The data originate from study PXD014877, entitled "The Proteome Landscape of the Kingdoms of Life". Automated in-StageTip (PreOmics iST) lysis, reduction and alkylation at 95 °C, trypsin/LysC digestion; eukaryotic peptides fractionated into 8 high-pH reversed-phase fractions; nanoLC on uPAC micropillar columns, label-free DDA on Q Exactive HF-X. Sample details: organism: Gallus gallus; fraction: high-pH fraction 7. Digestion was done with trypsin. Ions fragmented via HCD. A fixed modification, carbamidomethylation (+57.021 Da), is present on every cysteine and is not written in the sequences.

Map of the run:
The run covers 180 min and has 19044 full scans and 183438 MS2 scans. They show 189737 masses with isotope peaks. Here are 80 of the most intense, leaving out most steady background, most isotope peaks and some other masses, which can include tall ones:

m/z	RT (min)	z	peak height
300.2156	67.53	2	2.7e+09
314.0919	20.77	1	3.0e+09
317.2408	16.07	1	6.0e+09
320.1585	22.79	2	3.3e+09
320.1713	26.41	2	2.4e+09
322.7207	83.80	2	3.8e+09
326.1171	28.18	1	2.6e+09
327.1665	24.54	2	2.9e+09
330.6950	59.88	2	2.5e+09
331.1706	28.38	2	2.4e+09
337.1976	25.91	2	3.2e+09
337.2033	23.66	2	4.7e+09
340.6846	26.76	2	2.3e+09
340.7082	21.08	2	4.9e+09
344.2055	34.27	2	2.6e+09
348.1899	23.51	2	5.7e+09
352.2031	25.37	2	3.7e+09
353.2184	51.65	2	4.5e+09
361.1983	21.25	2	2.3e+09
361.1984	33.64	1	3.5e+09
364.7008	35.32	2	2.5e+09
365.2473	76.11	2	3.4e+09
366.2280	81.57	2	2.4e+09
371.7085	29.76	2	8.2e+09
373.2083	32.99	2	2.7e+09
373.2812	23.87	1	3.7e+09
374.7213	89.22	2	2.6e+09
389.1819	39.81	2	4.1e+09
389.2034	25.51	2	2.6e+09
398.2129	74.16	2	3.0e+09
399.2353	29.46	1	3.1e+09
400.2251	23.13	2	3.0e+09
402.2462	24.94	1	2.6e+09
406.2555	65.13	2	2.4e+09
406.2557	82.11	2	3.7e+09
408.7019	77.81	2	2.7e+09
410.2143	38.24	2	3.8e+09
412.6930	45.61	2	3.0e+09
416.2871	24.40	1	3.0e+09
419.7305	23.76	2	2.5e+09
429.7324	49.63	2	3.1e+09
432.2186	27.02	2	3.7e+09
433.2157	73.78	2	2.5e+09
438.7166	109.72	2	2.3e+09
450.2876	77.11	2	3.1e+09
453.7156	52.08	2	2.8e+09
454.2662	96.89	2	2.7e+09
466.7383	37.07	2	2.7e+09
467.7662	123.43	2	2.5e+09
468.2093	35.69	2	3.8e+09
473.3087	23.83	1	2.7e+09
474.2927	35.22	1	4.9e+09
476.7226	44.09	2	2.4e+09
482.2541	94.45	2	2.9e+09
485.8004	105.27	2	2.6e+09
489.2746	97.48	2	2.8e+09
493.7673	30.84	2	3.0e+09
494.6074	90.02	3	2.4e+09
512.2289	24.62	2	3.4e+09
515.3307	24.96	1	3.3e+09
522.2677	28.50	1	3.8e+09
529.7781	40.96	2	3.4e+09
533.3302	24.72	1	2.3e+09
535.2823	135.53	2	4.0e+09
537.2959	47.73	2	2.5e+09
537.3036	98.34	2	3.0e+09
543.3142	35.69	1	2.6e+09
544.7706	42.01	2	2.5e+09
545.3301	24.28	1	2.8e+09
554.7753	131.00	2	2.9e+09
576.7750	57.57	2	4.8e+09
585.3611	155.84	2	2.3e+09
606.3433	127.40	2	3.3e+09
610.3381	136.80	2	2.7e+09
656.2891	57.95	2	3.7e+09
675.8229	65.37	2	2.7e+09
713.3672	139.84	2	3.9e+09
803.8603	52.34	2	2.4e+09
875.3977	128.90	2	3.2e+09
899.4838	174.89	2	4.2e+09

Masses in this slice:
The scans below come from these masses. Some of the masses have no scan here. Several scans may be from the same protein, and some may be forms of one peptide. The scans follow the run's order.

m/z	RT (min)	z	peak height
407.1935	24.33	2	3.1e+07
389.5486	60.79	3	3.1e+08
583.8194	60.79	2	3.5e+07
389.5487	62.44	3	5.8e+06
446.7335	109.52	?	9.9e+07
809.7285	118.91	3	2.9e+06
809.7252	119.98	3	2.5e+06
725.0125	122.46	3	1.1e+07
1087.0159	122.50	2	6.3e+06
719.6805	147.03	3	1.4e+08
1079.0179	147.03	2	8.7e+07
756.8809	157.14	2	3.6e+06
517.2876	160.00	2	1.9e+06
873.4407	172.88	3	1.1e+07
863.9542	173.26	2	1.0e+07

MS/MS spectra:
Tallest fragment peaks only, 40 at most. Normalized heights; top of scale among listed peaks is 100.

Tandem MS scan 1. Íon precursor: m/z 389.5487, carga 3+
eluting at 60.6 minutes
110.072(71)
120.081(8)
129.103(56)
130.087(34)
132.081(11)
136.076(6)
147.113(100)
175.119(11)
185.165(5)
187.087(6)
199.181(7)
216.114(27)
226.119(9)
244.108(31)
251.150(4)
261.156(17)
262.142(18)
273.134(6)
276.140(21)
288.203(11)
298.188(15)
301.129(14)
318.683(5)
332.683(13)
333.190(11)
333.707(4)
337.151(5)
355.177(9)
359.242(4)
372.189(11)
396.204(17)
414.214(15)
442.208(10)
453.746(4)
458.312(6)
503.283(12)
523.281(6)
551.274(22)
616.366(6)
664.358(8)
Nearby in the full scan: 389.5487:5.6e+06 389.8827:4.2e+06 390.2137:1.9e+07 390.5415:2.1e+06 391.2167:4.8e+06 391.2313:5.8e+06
First choice: HYLHLIENK
Chance of being right: 0.70
Could also be: HYLHIIENK 0.30
Protein: Phenylalanine--tRNA ligase beta subunit (FARSB, Q5ZJ61)
Ions assigned, taking the likeliest candidate: 110.072 = imm H, 129.103 = y1-H2O, 130.087 = y1-NH3, 136.076 = imm Y, 147.113 = y1, 187.087 = y3-NH3²⁺, 251.150 = int LH, 261.156 = y2, 273.134 = a2, 276.140 = b4²⁺, 301.129 = b2, 332.683 = b5²⁺, 372.189 = y3-H2O, 396.204 = b3-H2O, 414.214 = b3, 453.746 = b7²⁺, 503.283 = y4, 523.281 = a4, 551.274 = b4, 616.366 = y5, 664.358 = b5

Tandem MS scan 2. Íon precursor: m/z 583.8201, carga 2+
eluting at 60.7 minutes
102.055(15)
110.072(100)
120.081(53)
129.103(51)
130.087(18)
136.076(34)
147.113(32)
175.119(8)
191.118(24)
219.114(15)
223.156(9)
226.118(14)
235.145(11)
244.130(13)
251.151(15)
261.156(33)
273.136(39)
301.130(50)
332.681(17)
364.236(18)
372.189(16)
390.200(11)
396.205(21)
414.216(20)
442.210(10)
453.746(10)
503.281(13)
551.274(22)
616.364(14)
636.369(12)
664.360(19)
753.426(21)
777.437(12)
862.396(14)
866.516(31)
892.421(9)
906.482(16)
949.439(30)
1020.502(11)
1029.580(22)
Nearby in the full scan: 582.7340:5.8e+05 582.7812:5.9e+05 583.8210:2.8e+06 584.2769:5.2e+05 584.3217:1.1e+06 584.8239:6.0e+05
First choice: HYLHLIENK
Chance of being right: 0.70
Could also be: HYLHIIENK 0.30
Protein: Phenylalanine--tRNA ligase beta subunit (FARSB, Q5ZJ61)
Ions assigned, taking the likeliest candidate: 102.055 = imm E, 110.072 = imm H, 129.103 = y1-H2O, 130.087 = y1-NH3, 136.076 = imm Y, 147.113 = y1, 223.156 = int LH-CO, 244.130 = y2-NH3, 251.151 = int LH, 261.156 = y2, 273.136 = a2, 301.130 = b2, 332.681 = b5²⁺, 364.236 = int LHL, 372.189 = y3-H2O, 390.200 = y3, 396.205 = b3-H2O, 414.216 = b3, 453.746 = b7²⁺, 503.281 = y4, 551.274 = b4, 616.364 = y5, 664.360 = b5, 753.426 = y6, 777.437 = b6, 866.516 = y7, 906.482 = b7, 1029.580 = y8

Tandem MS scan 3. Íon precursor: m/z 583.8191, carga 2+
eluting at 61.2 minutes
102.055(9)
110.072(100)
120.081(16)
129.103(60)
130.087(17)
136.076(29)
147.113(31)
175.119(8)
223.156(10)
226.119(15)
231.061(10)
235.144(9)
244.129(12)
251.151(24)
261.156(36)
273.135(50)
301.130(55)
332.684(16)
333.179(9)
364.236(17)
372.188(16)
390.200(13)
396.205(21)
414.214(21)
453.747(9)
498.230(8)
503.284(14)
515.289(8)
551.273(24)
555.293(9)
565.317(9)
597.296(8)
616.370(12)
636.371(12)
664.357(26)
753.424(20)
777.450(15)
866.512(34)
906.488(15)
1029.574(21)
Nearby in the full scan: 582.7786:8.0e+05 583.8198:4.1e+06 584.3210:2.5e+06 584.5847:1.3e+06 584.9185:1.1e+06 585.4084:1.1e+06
First choice: HYLHLIENK
Chance of being right: 0.70
Could also be: HYLHIIENK 0.30
Protein: Phenylalanine--tRNA ligase beta subunit (FARSB, Q5ZJ61)
Ions assigned, taking the likeliest candidate: 102.055 = imm E, 110.072 = imm H, 129.103 = y1-H2O, 130.087 = y1-NH3, 136.076 = imm Y, 147.113 = y1, 223.156 = int LH-CO, 244.129 = y2-NH3, 251.151 = int LH, 261.156 = y2, 273.135 = a2, 301.130 = b2, 332.684 = b5²⁺, 364.236 = int LHL, 372.188 = y3-H2O, 390.200 = y3, 396.205 = b3-H2O, 414.214 = b3, 453.747 = b7²⁺, 503.284 = y4, 515.289 = y8²⁺, 551.273 = b4, 616.370 = y5, 664.357 = b5, 753.424 = y6, 777.450 = b6, 866.512 = y7, 906.488 = b7, 1029.574 = y8

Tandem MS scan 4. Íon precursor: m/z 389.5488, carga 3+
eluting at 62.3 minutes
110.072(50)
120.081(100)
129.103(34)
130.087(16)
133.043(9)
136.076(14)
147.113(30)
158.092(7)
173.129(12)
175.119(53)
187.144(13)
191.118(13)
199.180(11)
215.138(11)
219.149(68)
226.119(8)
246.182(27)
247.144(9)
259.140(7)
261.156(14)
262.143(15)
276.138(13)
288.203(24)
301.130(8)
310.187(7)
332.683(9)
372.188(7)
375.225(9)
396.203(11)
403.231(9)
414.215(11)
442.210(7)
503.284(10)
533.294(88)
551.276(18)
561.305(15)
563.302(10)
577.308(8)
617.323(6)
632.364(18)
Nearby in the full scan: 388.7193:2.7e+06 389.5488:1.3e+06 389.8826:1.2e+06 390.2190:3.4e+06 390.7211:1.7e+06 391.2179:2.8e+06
First choice: HYLHLIENK
Chance of being right: 0.70
Could also be: HYLHIIENK 0.30
Protein: Phenylalanine--tRNA ligase beta subunit (FARSB, Q5ZJ61)
Ions assigned, taking the likeliest candidate: 110.072 = imm H, 129.103 = y1-H2O, 130.087 = y1-NH3, 136.076 = imm Y, 147.113 = y1, 261.156 = y2, 276.138 = b4²⁺, 301.130 = b2, 332.683 = b5²⁺, 372.188 = y3-H2O, 396.203 = b3-H2O, 414.215 = b3, 503.284 = y4, 551.276 = b4

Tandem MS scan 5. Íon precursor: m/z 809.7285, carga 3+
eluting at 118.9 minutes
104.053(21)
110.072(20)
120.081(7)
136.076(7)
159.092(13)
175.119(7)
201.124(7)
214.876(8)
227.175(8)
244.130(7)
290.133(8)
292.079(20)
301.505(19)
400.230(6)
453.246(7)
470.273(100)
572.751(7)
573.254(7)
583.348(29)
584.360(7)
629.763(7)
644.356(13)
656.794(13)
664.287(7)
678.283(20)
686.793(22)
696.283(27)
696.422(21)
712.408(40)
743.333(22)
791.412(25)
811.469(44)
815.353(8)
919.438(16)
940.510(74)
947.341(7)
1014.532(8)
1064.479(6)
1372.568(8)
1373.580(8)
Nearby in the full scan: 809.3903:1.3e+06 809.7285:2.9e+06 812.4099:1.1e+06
First choice: MCLSSHVTGNGNNIEVEIPPTR with an M+2 precursor
Chance of being right: 0.99
Could also be: none close
Protein: Phenylalanine--tRNA ligase beta subunit (FARSB, Q5ZJ61)
Ions assigned: 104.053 = imm M, 110.072 = imm H, 175.119 = y1, 201.124 = int LS, 292.079 = b2, 453.246 = y4-NH3, 470.273 = y4, 572.751 = b11²⁺, 573.254 = b11²⁺ 13C, 629.763 = b12²⁺, 678.283 = b13-NH3²⁺, 686.793 = b13²⁺, 712.408 = y6, 743.333 = b14²⁺, 811.469 = y7, 815.353 = b7, 940.510 = y8, 1372.568 = b13, 1373.580 = b13 13C

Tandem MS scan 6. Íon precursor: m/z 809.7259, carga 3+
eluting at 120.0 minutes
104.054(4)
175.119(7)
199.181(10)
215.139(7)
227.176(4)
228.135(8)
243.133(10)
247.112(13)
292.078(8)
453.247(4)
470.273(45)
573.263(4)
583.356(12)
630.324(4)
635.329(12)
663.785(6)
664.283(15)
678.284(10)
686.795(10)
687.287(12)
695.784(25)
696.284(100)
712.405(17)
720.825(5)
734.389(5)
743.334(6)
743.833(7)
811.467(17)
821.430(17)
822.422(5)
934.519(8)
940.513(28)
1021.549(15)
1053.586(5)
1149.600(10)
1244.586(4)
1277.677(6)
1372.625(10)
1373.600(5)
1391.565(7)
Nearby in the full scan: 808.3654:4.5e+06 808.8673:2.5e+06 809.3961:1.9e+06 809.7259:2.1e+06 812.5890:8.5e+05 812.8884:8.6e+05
First choice: MCLSSHVTGNGNNIEVEIPPTR with an M+2 precursor
Chance of being right: 0.85
Could also be: none close
Protein: Phenylalanine--tRNA ligase beta subunit (FARSB, Q5ZJ61)
Ions assigned: 104.054 = imm M, 175.119 = y1, 292.078 = b2, 453.247 = y4-NH3, 470.273 = y4, 583.356 = y5, 678.284 = b13-NH3²⁺, 686.795 = b13²⁺, 712.405 = y6, 743.334 = b14²⁺, 743.833 = b14²⁺ 13C, 811.467 = y7, 940.513 = y8, 1053.586 = y9

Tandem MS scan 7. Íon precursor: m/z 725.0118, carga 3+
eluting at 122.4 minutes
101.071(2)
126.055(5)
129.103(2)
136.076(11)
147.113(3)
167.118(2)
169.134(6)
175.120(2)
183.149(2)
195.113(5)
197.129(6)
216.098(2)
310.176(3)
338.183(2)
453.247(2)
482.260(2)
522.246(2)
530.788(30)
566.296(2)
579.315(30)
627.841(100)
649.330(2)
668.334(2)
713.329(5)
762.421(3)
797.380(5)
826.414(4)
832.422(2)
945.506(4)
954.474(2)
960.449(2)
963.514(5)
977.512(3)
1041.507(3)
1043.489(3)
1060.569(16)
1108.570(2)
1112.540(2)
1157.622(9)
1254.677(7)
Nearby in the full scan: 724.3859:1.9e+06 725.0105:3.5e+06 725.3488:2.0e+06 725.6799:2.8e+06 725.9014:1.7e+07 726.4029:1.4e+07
First choice: PLNQSQEYTASQIM[+15.9949]DLYR
Chance of being right: 0.99
Could also be: none close
Protein: Phenylalanine--tRNA ligase beta subunit (FARSB, Q5ZJ61)
Ions assigned: 101.071 = imm Q, 136.076 = imm Y, 175.120 = y1, 183.149 = a2, 338.183 = y2, 453.247 = b4, 566.296 = y4, 649.330 = y5-CH4SO, 668.334 = b6, 713.329 = y5, 762.421 = y6-CH4SO, 797.380 = b7, 826.414 = y6, 954.474 = y7, 960.449 = b8, 977.512 = y8-CH4SO, 1041.507 = y8, 1043.489 = b9-H2O, 1112.540 = y9

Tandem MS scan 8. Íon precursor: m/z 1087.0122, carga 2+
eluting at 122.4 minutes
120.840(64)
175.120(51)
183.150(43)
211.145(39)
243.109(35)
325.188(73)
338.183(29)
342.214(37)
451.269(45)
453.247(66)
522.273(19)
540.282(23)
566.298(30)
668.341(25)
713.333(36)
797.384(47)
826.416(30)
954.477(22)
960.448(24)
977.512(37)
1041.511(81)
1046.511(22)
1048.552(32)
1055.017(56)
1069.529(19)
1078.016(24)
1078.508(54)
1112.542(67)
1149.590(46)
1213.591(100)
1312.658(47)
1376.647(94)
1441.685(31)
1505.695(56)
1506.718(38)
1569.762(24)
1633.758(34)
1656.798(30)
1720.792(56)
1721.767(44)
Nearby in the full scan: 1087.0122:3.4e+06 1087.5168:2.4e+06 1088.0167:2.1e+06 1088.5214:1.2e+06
Same neutral mass as scan 7, in a different charge state and at about the same time. The peaks in common include scan 7's y1, y2, y4, y5, y6, y7, y8 and y9.
First choice: PLNQSQEYTASQIM[+15.9949]DLYR
Chance of being right: 0.99
Could also be: none close
Protein: Phenylalanine--tRNA ligase beta subunit (FARSB, Q5ZJ61)
Ions assigned: 175.120 = y1, 183.150 = a2, 211.145 = b2, 243.109 = int NQ, 325.188 = b3, 338.183 = y2, 451.269 = y3, 453.247 = b4, 522.273 = b5-H2O, 540.282 = b5, 566.298 = y4, 668.341 = b6, 713.333 = y5, 797.384 = b7, 826.416 = y6, 954.477 = y7, 960.448 = b8, 977.512 = y8-CH4SO, 1041.511 = y8, 1048.552 = y9-CH4SO, 1055.017 = precursor-CH4SO²⁺, 1078.016 = precursor-H2O²⁺, 1078.508 = precursor-NH3²⁺, 1112.542 = y9, 1149.590 = y10-CH4SO, 1213.591 = y10, 1312.658 = y11-CH4SO, 1376.647 = y11, 1505.695 = y12, 1569.762 = y13-CH4SO, 1633.758 = y13, 1656.798 = y14-CH4SO, 1720.792 = y14

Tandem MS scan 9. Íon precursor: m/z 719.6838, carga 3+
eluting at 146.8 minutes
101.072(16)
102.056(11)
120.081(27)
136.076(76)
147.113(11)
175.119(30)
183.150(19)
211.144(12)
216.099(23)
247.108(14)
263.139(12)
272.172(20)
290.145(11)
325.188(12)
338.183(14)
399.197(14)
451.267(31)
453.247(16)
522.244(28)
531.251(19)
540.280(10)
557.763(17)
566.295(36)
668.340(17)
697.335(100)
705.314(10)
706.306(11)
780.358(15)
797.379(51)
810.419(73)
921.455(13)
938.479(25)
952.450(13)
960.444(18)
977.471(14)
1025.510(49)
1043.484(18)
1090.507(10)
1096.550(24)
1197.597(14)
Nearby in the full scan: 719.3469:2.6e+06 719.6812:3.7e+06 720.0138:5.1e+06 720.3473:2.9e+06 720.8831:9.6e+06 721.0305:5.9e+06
Against scan 8, this peptide measures about 15.98 Da lighter. Shared peaks include scan 8's b5, b6, b7, b8, y1, y2, y3 and y4. Shifted by that mass: that scan's y6 to 810.419, y7 to 938.479, y8 to 1025.510, y9 to 1096.550, y10 to 1197.597.
First choice: PLNQSQEYTASQIMDLYR
Chance of being right: 0.99
Could also be: none close
Protein: Phenylalanine--tRNA ligase beta subunit (FARSB, Q5ZJ61)
Ions assigned: 101.072 = imm Q, 102.056 = imm E, 136.076 = imm Y, 175.119 = y1, 183.150 = a2, 211.144 = b2, 216.099 = int QS, 325.188 = b3, 338.183 = y2, 451.267 = y3, 453.247 = b4, 540.280 = b5, 566.295 = y4, 668.340 = b6, 697.335 = y5, 780.358 = b7-NH3, 797.379 = b7, 810.419 = y6, 921.455 = y7-NH3, 938.479 = y7, 960.444 = b8, 1025.510 = y8, 1043.484 = b9-H2O, 1096.550 = y9, 1197.597 = y10

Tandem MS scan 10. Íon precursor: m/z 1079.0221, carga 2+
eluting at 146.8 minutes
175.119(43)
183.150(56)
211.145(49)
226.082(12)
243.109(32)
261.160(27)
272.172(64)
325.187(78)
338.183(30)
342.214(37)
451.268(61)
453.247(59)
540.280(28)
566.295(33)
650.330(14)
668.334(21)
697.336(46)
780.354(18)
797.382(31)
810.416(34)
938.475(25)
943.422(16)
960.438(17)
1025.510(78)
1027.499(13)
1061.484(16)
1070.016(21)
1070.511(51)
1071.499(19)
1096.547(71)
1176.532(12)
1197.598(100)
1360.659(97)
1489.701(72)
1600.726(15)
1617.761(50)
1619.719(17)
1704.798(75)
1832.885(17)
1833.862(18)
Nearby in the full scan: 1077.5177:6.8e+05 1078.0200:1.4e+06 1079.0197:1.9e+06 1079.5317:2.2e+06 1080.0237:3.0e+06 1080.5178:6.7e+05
Same neutral mass as scan 9, at another charge and at about the same time. Shared peaks include scan 9's y3, y4, y5, y6, y7, y8, y9 and y10.
First choice: PLNQSQEYTASQIMDLYR
Chance of being right: 0.99
Could also be: none close
Protein: Phenylalanine--tRNA ligase beta subunit (FARSB, Q5ZJ61)
Ions assigned: 175.119 = y1, 183.150 = a2, 211.145 = b2, 243.109 = int NQ, 325.187 = b3, 338.183 = y2, 451.268 = y3, 453.247 = b4, 540.280 = b5, 566.295 = y4, 650.330 = b6-H2O, 668.334 = b6, 697.336 = y5, 780.354 = b7-NH3, 797.382 = b7, 810.416 = y6, 938.475 = y7, 943.422 = b8-NH3, 960.438 = b8, 1025.510 = y8, 1061.484 = b9, 1070.016 = precursor-H2O²⁺, 1070.511 = precursor-NH3²⁺, 1096.547 = y9, 1197.598 = y10, 1360.659 = y11, 1489.701 = y12, 1600.726 = y13-NH3, 1617.761 = y13, 1704.798 = y14

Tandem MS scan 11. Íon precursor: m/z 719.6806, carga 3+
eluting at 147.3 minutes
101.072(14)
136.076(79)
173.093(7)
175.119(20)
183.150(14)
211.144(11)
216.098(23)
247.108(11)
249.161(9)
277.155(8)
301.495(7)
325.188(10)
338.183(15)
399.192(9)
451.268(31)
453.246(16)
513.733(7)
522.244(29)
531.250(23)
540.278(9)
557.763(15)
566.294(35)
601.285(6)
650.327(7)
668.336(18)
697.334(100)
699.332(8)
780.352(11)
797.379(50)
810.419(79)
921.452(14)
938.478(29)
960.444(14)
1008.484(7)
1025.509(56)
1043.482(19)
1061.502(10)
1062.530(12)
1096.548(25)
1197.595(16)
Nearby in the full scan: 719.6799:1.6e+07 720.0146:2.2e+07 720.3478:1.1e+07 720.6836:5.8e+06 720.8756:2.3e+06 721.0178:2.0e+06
The same precursor as scan 9. Shared peaks include scan 9's y3, y4, y5, y6, y7, y8, y9 and y10.
First choice: PLNQSQEYTASQIMDLYR
Chance of being right: 0.99
Could also be: none close
Protein: Phenylalanine--tRNA ligase beta subunit (FARSB, Q5ZJ61)
Ions assigned: 101.072 = imm Q, 136.076 = imm Y, 173.093 = int TA, 175.119 = y1, 183.150 = a2, 211.144 = b2, 216.098 = int QS, 249.161 = int LY-CO, 277.155 = int LY, 325.188 = b3, 338.183 = y2, 451.268 = y3, 453.246 = b4, 540.278 = b5, 566.294 = y4, 650.327 = b6-H2O, 668.336 = b6, 697.334 = y5, 780.352 = b7-NH3, 797.379 = b7, 810.419 = y6, 921.452 = y7-NH3, 938.478 = y7, 960.444 = b8, 1008.484 = y8-NH3, 1025.509 = y8, 1043.482 = b9-H2O, 1096.548 = y9, 1197.595 = y10

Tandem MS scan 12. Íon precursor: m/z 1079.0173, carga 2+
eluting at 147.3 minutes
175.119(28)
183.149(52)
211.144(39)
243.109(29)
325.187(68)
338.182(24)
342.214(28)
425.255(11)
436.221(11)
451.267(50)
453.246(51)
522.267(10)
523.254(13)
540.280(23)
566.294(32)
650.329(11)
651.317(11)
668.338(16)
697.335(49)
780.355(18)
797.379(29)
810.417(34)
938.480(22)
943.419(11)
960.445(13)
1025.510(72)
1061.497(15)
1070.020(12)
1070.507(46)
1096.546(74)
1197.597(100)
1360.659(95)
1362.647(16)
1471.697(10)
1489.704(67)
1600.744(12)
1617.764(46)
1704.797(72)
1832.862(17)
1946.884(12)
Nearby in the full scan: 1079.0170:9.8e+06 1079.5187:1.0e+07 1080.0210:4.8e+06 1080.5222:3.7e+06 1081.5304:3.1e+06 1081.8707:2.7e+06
The same neutral mass as scan 11, at another charge and at about the same time. Recurring here: that scan's y3, y4, y5, y6, y7, y8, y9 and y10.
First choice: PLNQSQEYTASQIMDLYR
Chance of being right: 0.99
Could also be: none close
Protein: Phenylalanine--tRNA ligase beta subunit (FARSB, Q5ZJ61)
Ions assigned: 175.119 = y1, 183.149 = a2, 211.144 = b2, 243.109 = int NQ, 325.187 = b3, 338.182 = y2, 436.221 = b4-NH3, 451.267 = y3, 453.246 = b4, 522.267 = b5-H2O, 523.254 = b5-NH3, 540.280 = b5, 566.294 = y4, 650.329 = b6-H2O, 651.317 = b6-NH3, 668.338 = b6, 697.335 = y5, 780.355 = b7-NH3, 797.379 = b7, 810.417 = y6, 938.480 = y7, 943.419 = b8-NH3, 960.445 = b8, 1025.510 = y8, 1061.497 = b9, 1070.020 = precursor-H2O²⁺, 1070.507 = precursor-NH3²⁺, 1096.546 = y9, 1197.597 = y10, 1360.659 = y11, 1471.697 = y12-H2O, 1489.704 = y12, 1600.744 = y13-NH3, 1617.764 = y13, 1704.797 = y14, 1832.862 = y15, 1946.884 = y16

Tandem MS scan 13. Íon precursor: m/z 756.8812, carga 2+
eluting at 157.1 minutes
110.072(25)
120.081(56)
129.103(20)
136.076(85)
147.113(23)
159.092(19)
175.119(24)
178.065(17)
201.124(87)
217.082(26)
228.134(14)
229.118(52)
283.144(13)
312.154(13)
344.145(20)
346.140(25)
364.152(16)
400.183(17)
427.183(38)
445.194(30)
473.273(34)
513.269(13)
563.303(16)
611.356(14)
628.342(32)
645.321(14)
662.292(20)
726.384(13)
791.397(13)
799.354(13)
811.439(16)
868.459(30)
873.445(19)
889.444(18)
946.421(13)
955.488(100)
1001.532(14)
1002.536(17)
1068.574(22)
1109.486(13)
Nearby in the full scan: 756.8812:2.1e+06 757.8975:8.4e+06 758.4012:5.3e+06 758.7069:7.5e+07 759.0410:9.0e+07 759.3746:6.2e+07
First choice: DLDTISGPFTFTAK
Chance of being right: 0.99
Could also be: none close
Protein: Phenylalanine--tRNA ligase beta subunit (FARSB, Q5ZJ61)
Ions assigned: 120.081 = imm F, 129.103 = y1-H2O, 147.113 = y1, 201.124 = a2, 217.082 = int DT, 229.118 = b2, 344.145 = b3, 427.183 = b4-H2O, 445.194 = b4, 811.439 = y7, 868.459 = y8, 955.488 = y9, 1068.574 = y10

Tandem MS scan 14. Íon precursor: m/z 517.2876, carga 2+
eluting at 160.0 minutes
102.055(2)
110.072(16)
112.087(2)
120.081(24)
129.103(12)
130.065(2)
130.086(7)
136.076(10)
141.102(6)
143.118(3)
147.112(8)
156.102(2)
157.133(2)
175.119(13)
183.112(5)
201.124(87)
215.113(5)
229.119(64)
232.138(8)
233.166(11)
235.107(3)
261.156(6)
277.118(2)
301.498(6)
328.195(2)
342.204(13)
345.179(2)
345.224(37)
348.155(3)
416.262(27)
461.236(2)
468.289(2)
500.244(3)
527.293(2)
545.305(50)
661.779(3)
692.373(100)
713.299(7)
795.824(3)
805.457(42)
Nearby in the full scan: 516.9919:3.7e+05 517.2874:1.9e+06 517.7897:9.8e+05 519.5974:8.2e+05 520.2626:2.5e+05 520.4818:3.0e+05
First choice: DLLFEALGR
Chance of being right: 0.99
Could also be: none close
Protein: Phenylalanine--tRNA ligase beta subunit (FARSB, Q5ZJ61)
Ions assigned: 102.055 = imm E, 112.087 = imm R-NH3, 120.081 = imm F, 175.119 = y1, 201.124 = a2, 215.113 = y2-NH3, 229.119 = b2, 232.138 = y2, 277.118 = int FE, 328.195 = y3-NH3, 342.204 = b3, 345.224 = y3, 348.155 = int FEA, 416.262 = y4, 461.236 = int LFEA, 527.293 = y5-H2O, 545.305 = y5, 692.373 = y6, 805.457 = y7

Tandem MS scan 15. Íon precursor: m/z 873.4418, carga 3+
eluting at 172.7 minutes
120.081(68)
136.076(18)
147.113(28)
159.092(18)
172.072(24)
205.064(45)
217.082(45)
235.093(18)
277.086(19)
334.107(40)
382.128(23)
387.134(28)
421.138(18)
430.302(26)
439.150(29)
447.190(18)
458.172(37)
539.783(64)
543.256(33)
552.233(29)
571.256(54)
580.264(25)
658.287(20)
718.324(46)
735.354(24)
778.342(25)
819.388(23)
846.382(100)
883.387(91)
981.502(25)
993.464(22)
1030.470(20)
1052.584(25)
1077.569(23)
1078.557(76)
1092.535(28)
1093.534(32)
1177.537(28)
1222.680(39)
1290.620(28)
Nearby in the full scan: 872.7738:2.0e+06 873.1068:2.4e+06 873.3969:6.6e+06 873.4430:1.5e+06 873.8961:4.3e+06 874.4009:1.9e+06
First choice: YPVIFDSNGVVLSM[+15.9949]PPIIN[+0.9840]GDHSK with an M+2 precursor
Chance of being right: 0.40
Could also be: none close
Protein: Phenylalanine--tRNA ligase beta subunit (FARSB, Q5ZJ61), if the peptide is right
Ions assigned: 120.081 = imm F, 136.076 = imm Y, 147.113 = y1, 539.783 = y10²⁺, 543.256 = y5, 658.287 = y6, 981.502 = y9, 993.464 = b9, 1078.557 = y10, 1092.535 = b10, 1093.534 = b10 13C

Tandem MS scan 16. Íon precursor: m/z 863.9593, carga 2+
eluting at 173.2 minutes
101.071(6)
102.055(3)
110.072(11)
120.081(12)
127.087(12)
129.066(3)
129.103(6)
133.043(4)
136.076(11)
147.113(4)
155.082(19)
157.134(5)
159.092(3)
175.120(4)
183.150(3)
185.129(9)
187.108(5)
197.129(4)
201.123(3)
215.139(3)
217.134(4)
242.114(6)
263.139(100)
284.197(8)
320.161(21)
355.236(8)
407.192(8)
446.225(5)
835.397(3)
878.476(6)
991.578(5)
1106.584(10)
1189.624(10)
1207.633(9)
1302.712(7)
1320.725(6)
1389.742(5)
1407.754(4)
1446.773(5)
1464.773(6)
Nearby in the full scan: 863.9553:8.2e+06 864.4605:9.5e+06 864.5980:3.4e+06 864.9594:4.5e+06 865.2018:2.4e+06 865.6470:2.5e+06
First choice: ALVAIGTHDLDTISGPF
Chance of being right: 0.65
Could also be: ALVAIGTHDLDTLSGPF 0.25
Protein: Phenylalanine--tRNA ligase beta subunit (FARSB, Q5ZJ61)
Ions assigned, taking the likeliest candidate: 110.072 = imm H, 120.081 = imm F, 127.087 = int GP-CO, 155.082 = int GP, 157.134 = a2, 185.129 = b2, 197.129 = int TI-H2O, 201.123 = int IS, 215.139 = int TI, 242.114 = int SGP, 263.139 = y2, 284.197 = b3, 320.161 = y3, 355.236 = b4, 407.192 = y4, 878.476 = b9, 1106.584 = b11, 1189.624 = b12-H2O, 1207.633 = b12, 1302.712 = b13-H2O, 1320.725 = b13, 1389.742 = b14-H2O, 1407.754 = b14, 1446.773 = b15-H2O, 1464.773 = b15

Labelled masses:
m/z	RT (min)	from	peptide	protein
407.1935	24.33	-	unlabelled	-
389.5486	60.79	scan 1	HYLHLIENK (I or L uncertain)	FARSB
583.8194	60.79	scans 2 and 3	HYLHLIENK (I or L uncertain)	FARSB
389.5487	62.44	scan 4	HYLHLIENK (I or L uncertain)	FARSB
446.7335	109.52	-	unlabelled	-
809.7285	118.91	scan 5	MCLSSHVTGNGNNIEVEIPPTR with an M+2 precursor	FARSB
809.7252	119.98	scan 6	MCLSSHVTGNGNNIEVEIPPTR with an M+2 precursor	FARSB
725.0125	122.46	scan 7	PLNQSQEYTASQIM[+15.9949]DLYR	FARSB
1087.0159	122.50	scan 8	PLNQSQEYTASQIM[+15.9949]DLYR	FARSB
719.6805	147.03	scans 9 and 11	PLNQSQEYTASQIMDLYR	FARSB
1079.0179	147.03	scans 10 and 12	PLNQSQEYTASQIMDLYR	FARSB
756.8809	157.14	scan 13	DLDTISGPFTFTAK	FARSB
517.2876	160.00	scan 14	DLLFEALGR	FARSB
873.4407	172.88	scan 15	YPVIFDSNGVVLSM[+15.9949]PPIIN[+0.9840]GDHSK with an M+2 precursor (only a guess)	FARSB, if the peptide is right
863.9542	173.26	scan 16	ALVAIGTHDLDTISGPF (I or L uncertain)	FARSB

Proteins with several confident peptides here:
- Scans 1, 2, 3, 4, 5, 6, 7, 8, 9, 10, 11, 12, 13, 14 and 16: 6 peptides of Phenylalanine--tRNA ligase beta subunit (FARSB, Q5ZJ61). These scans cover residues 9-17, 156-177, 186-203, 210-218 and 335-356 of its 589 residues. Scan 15 may belong here too.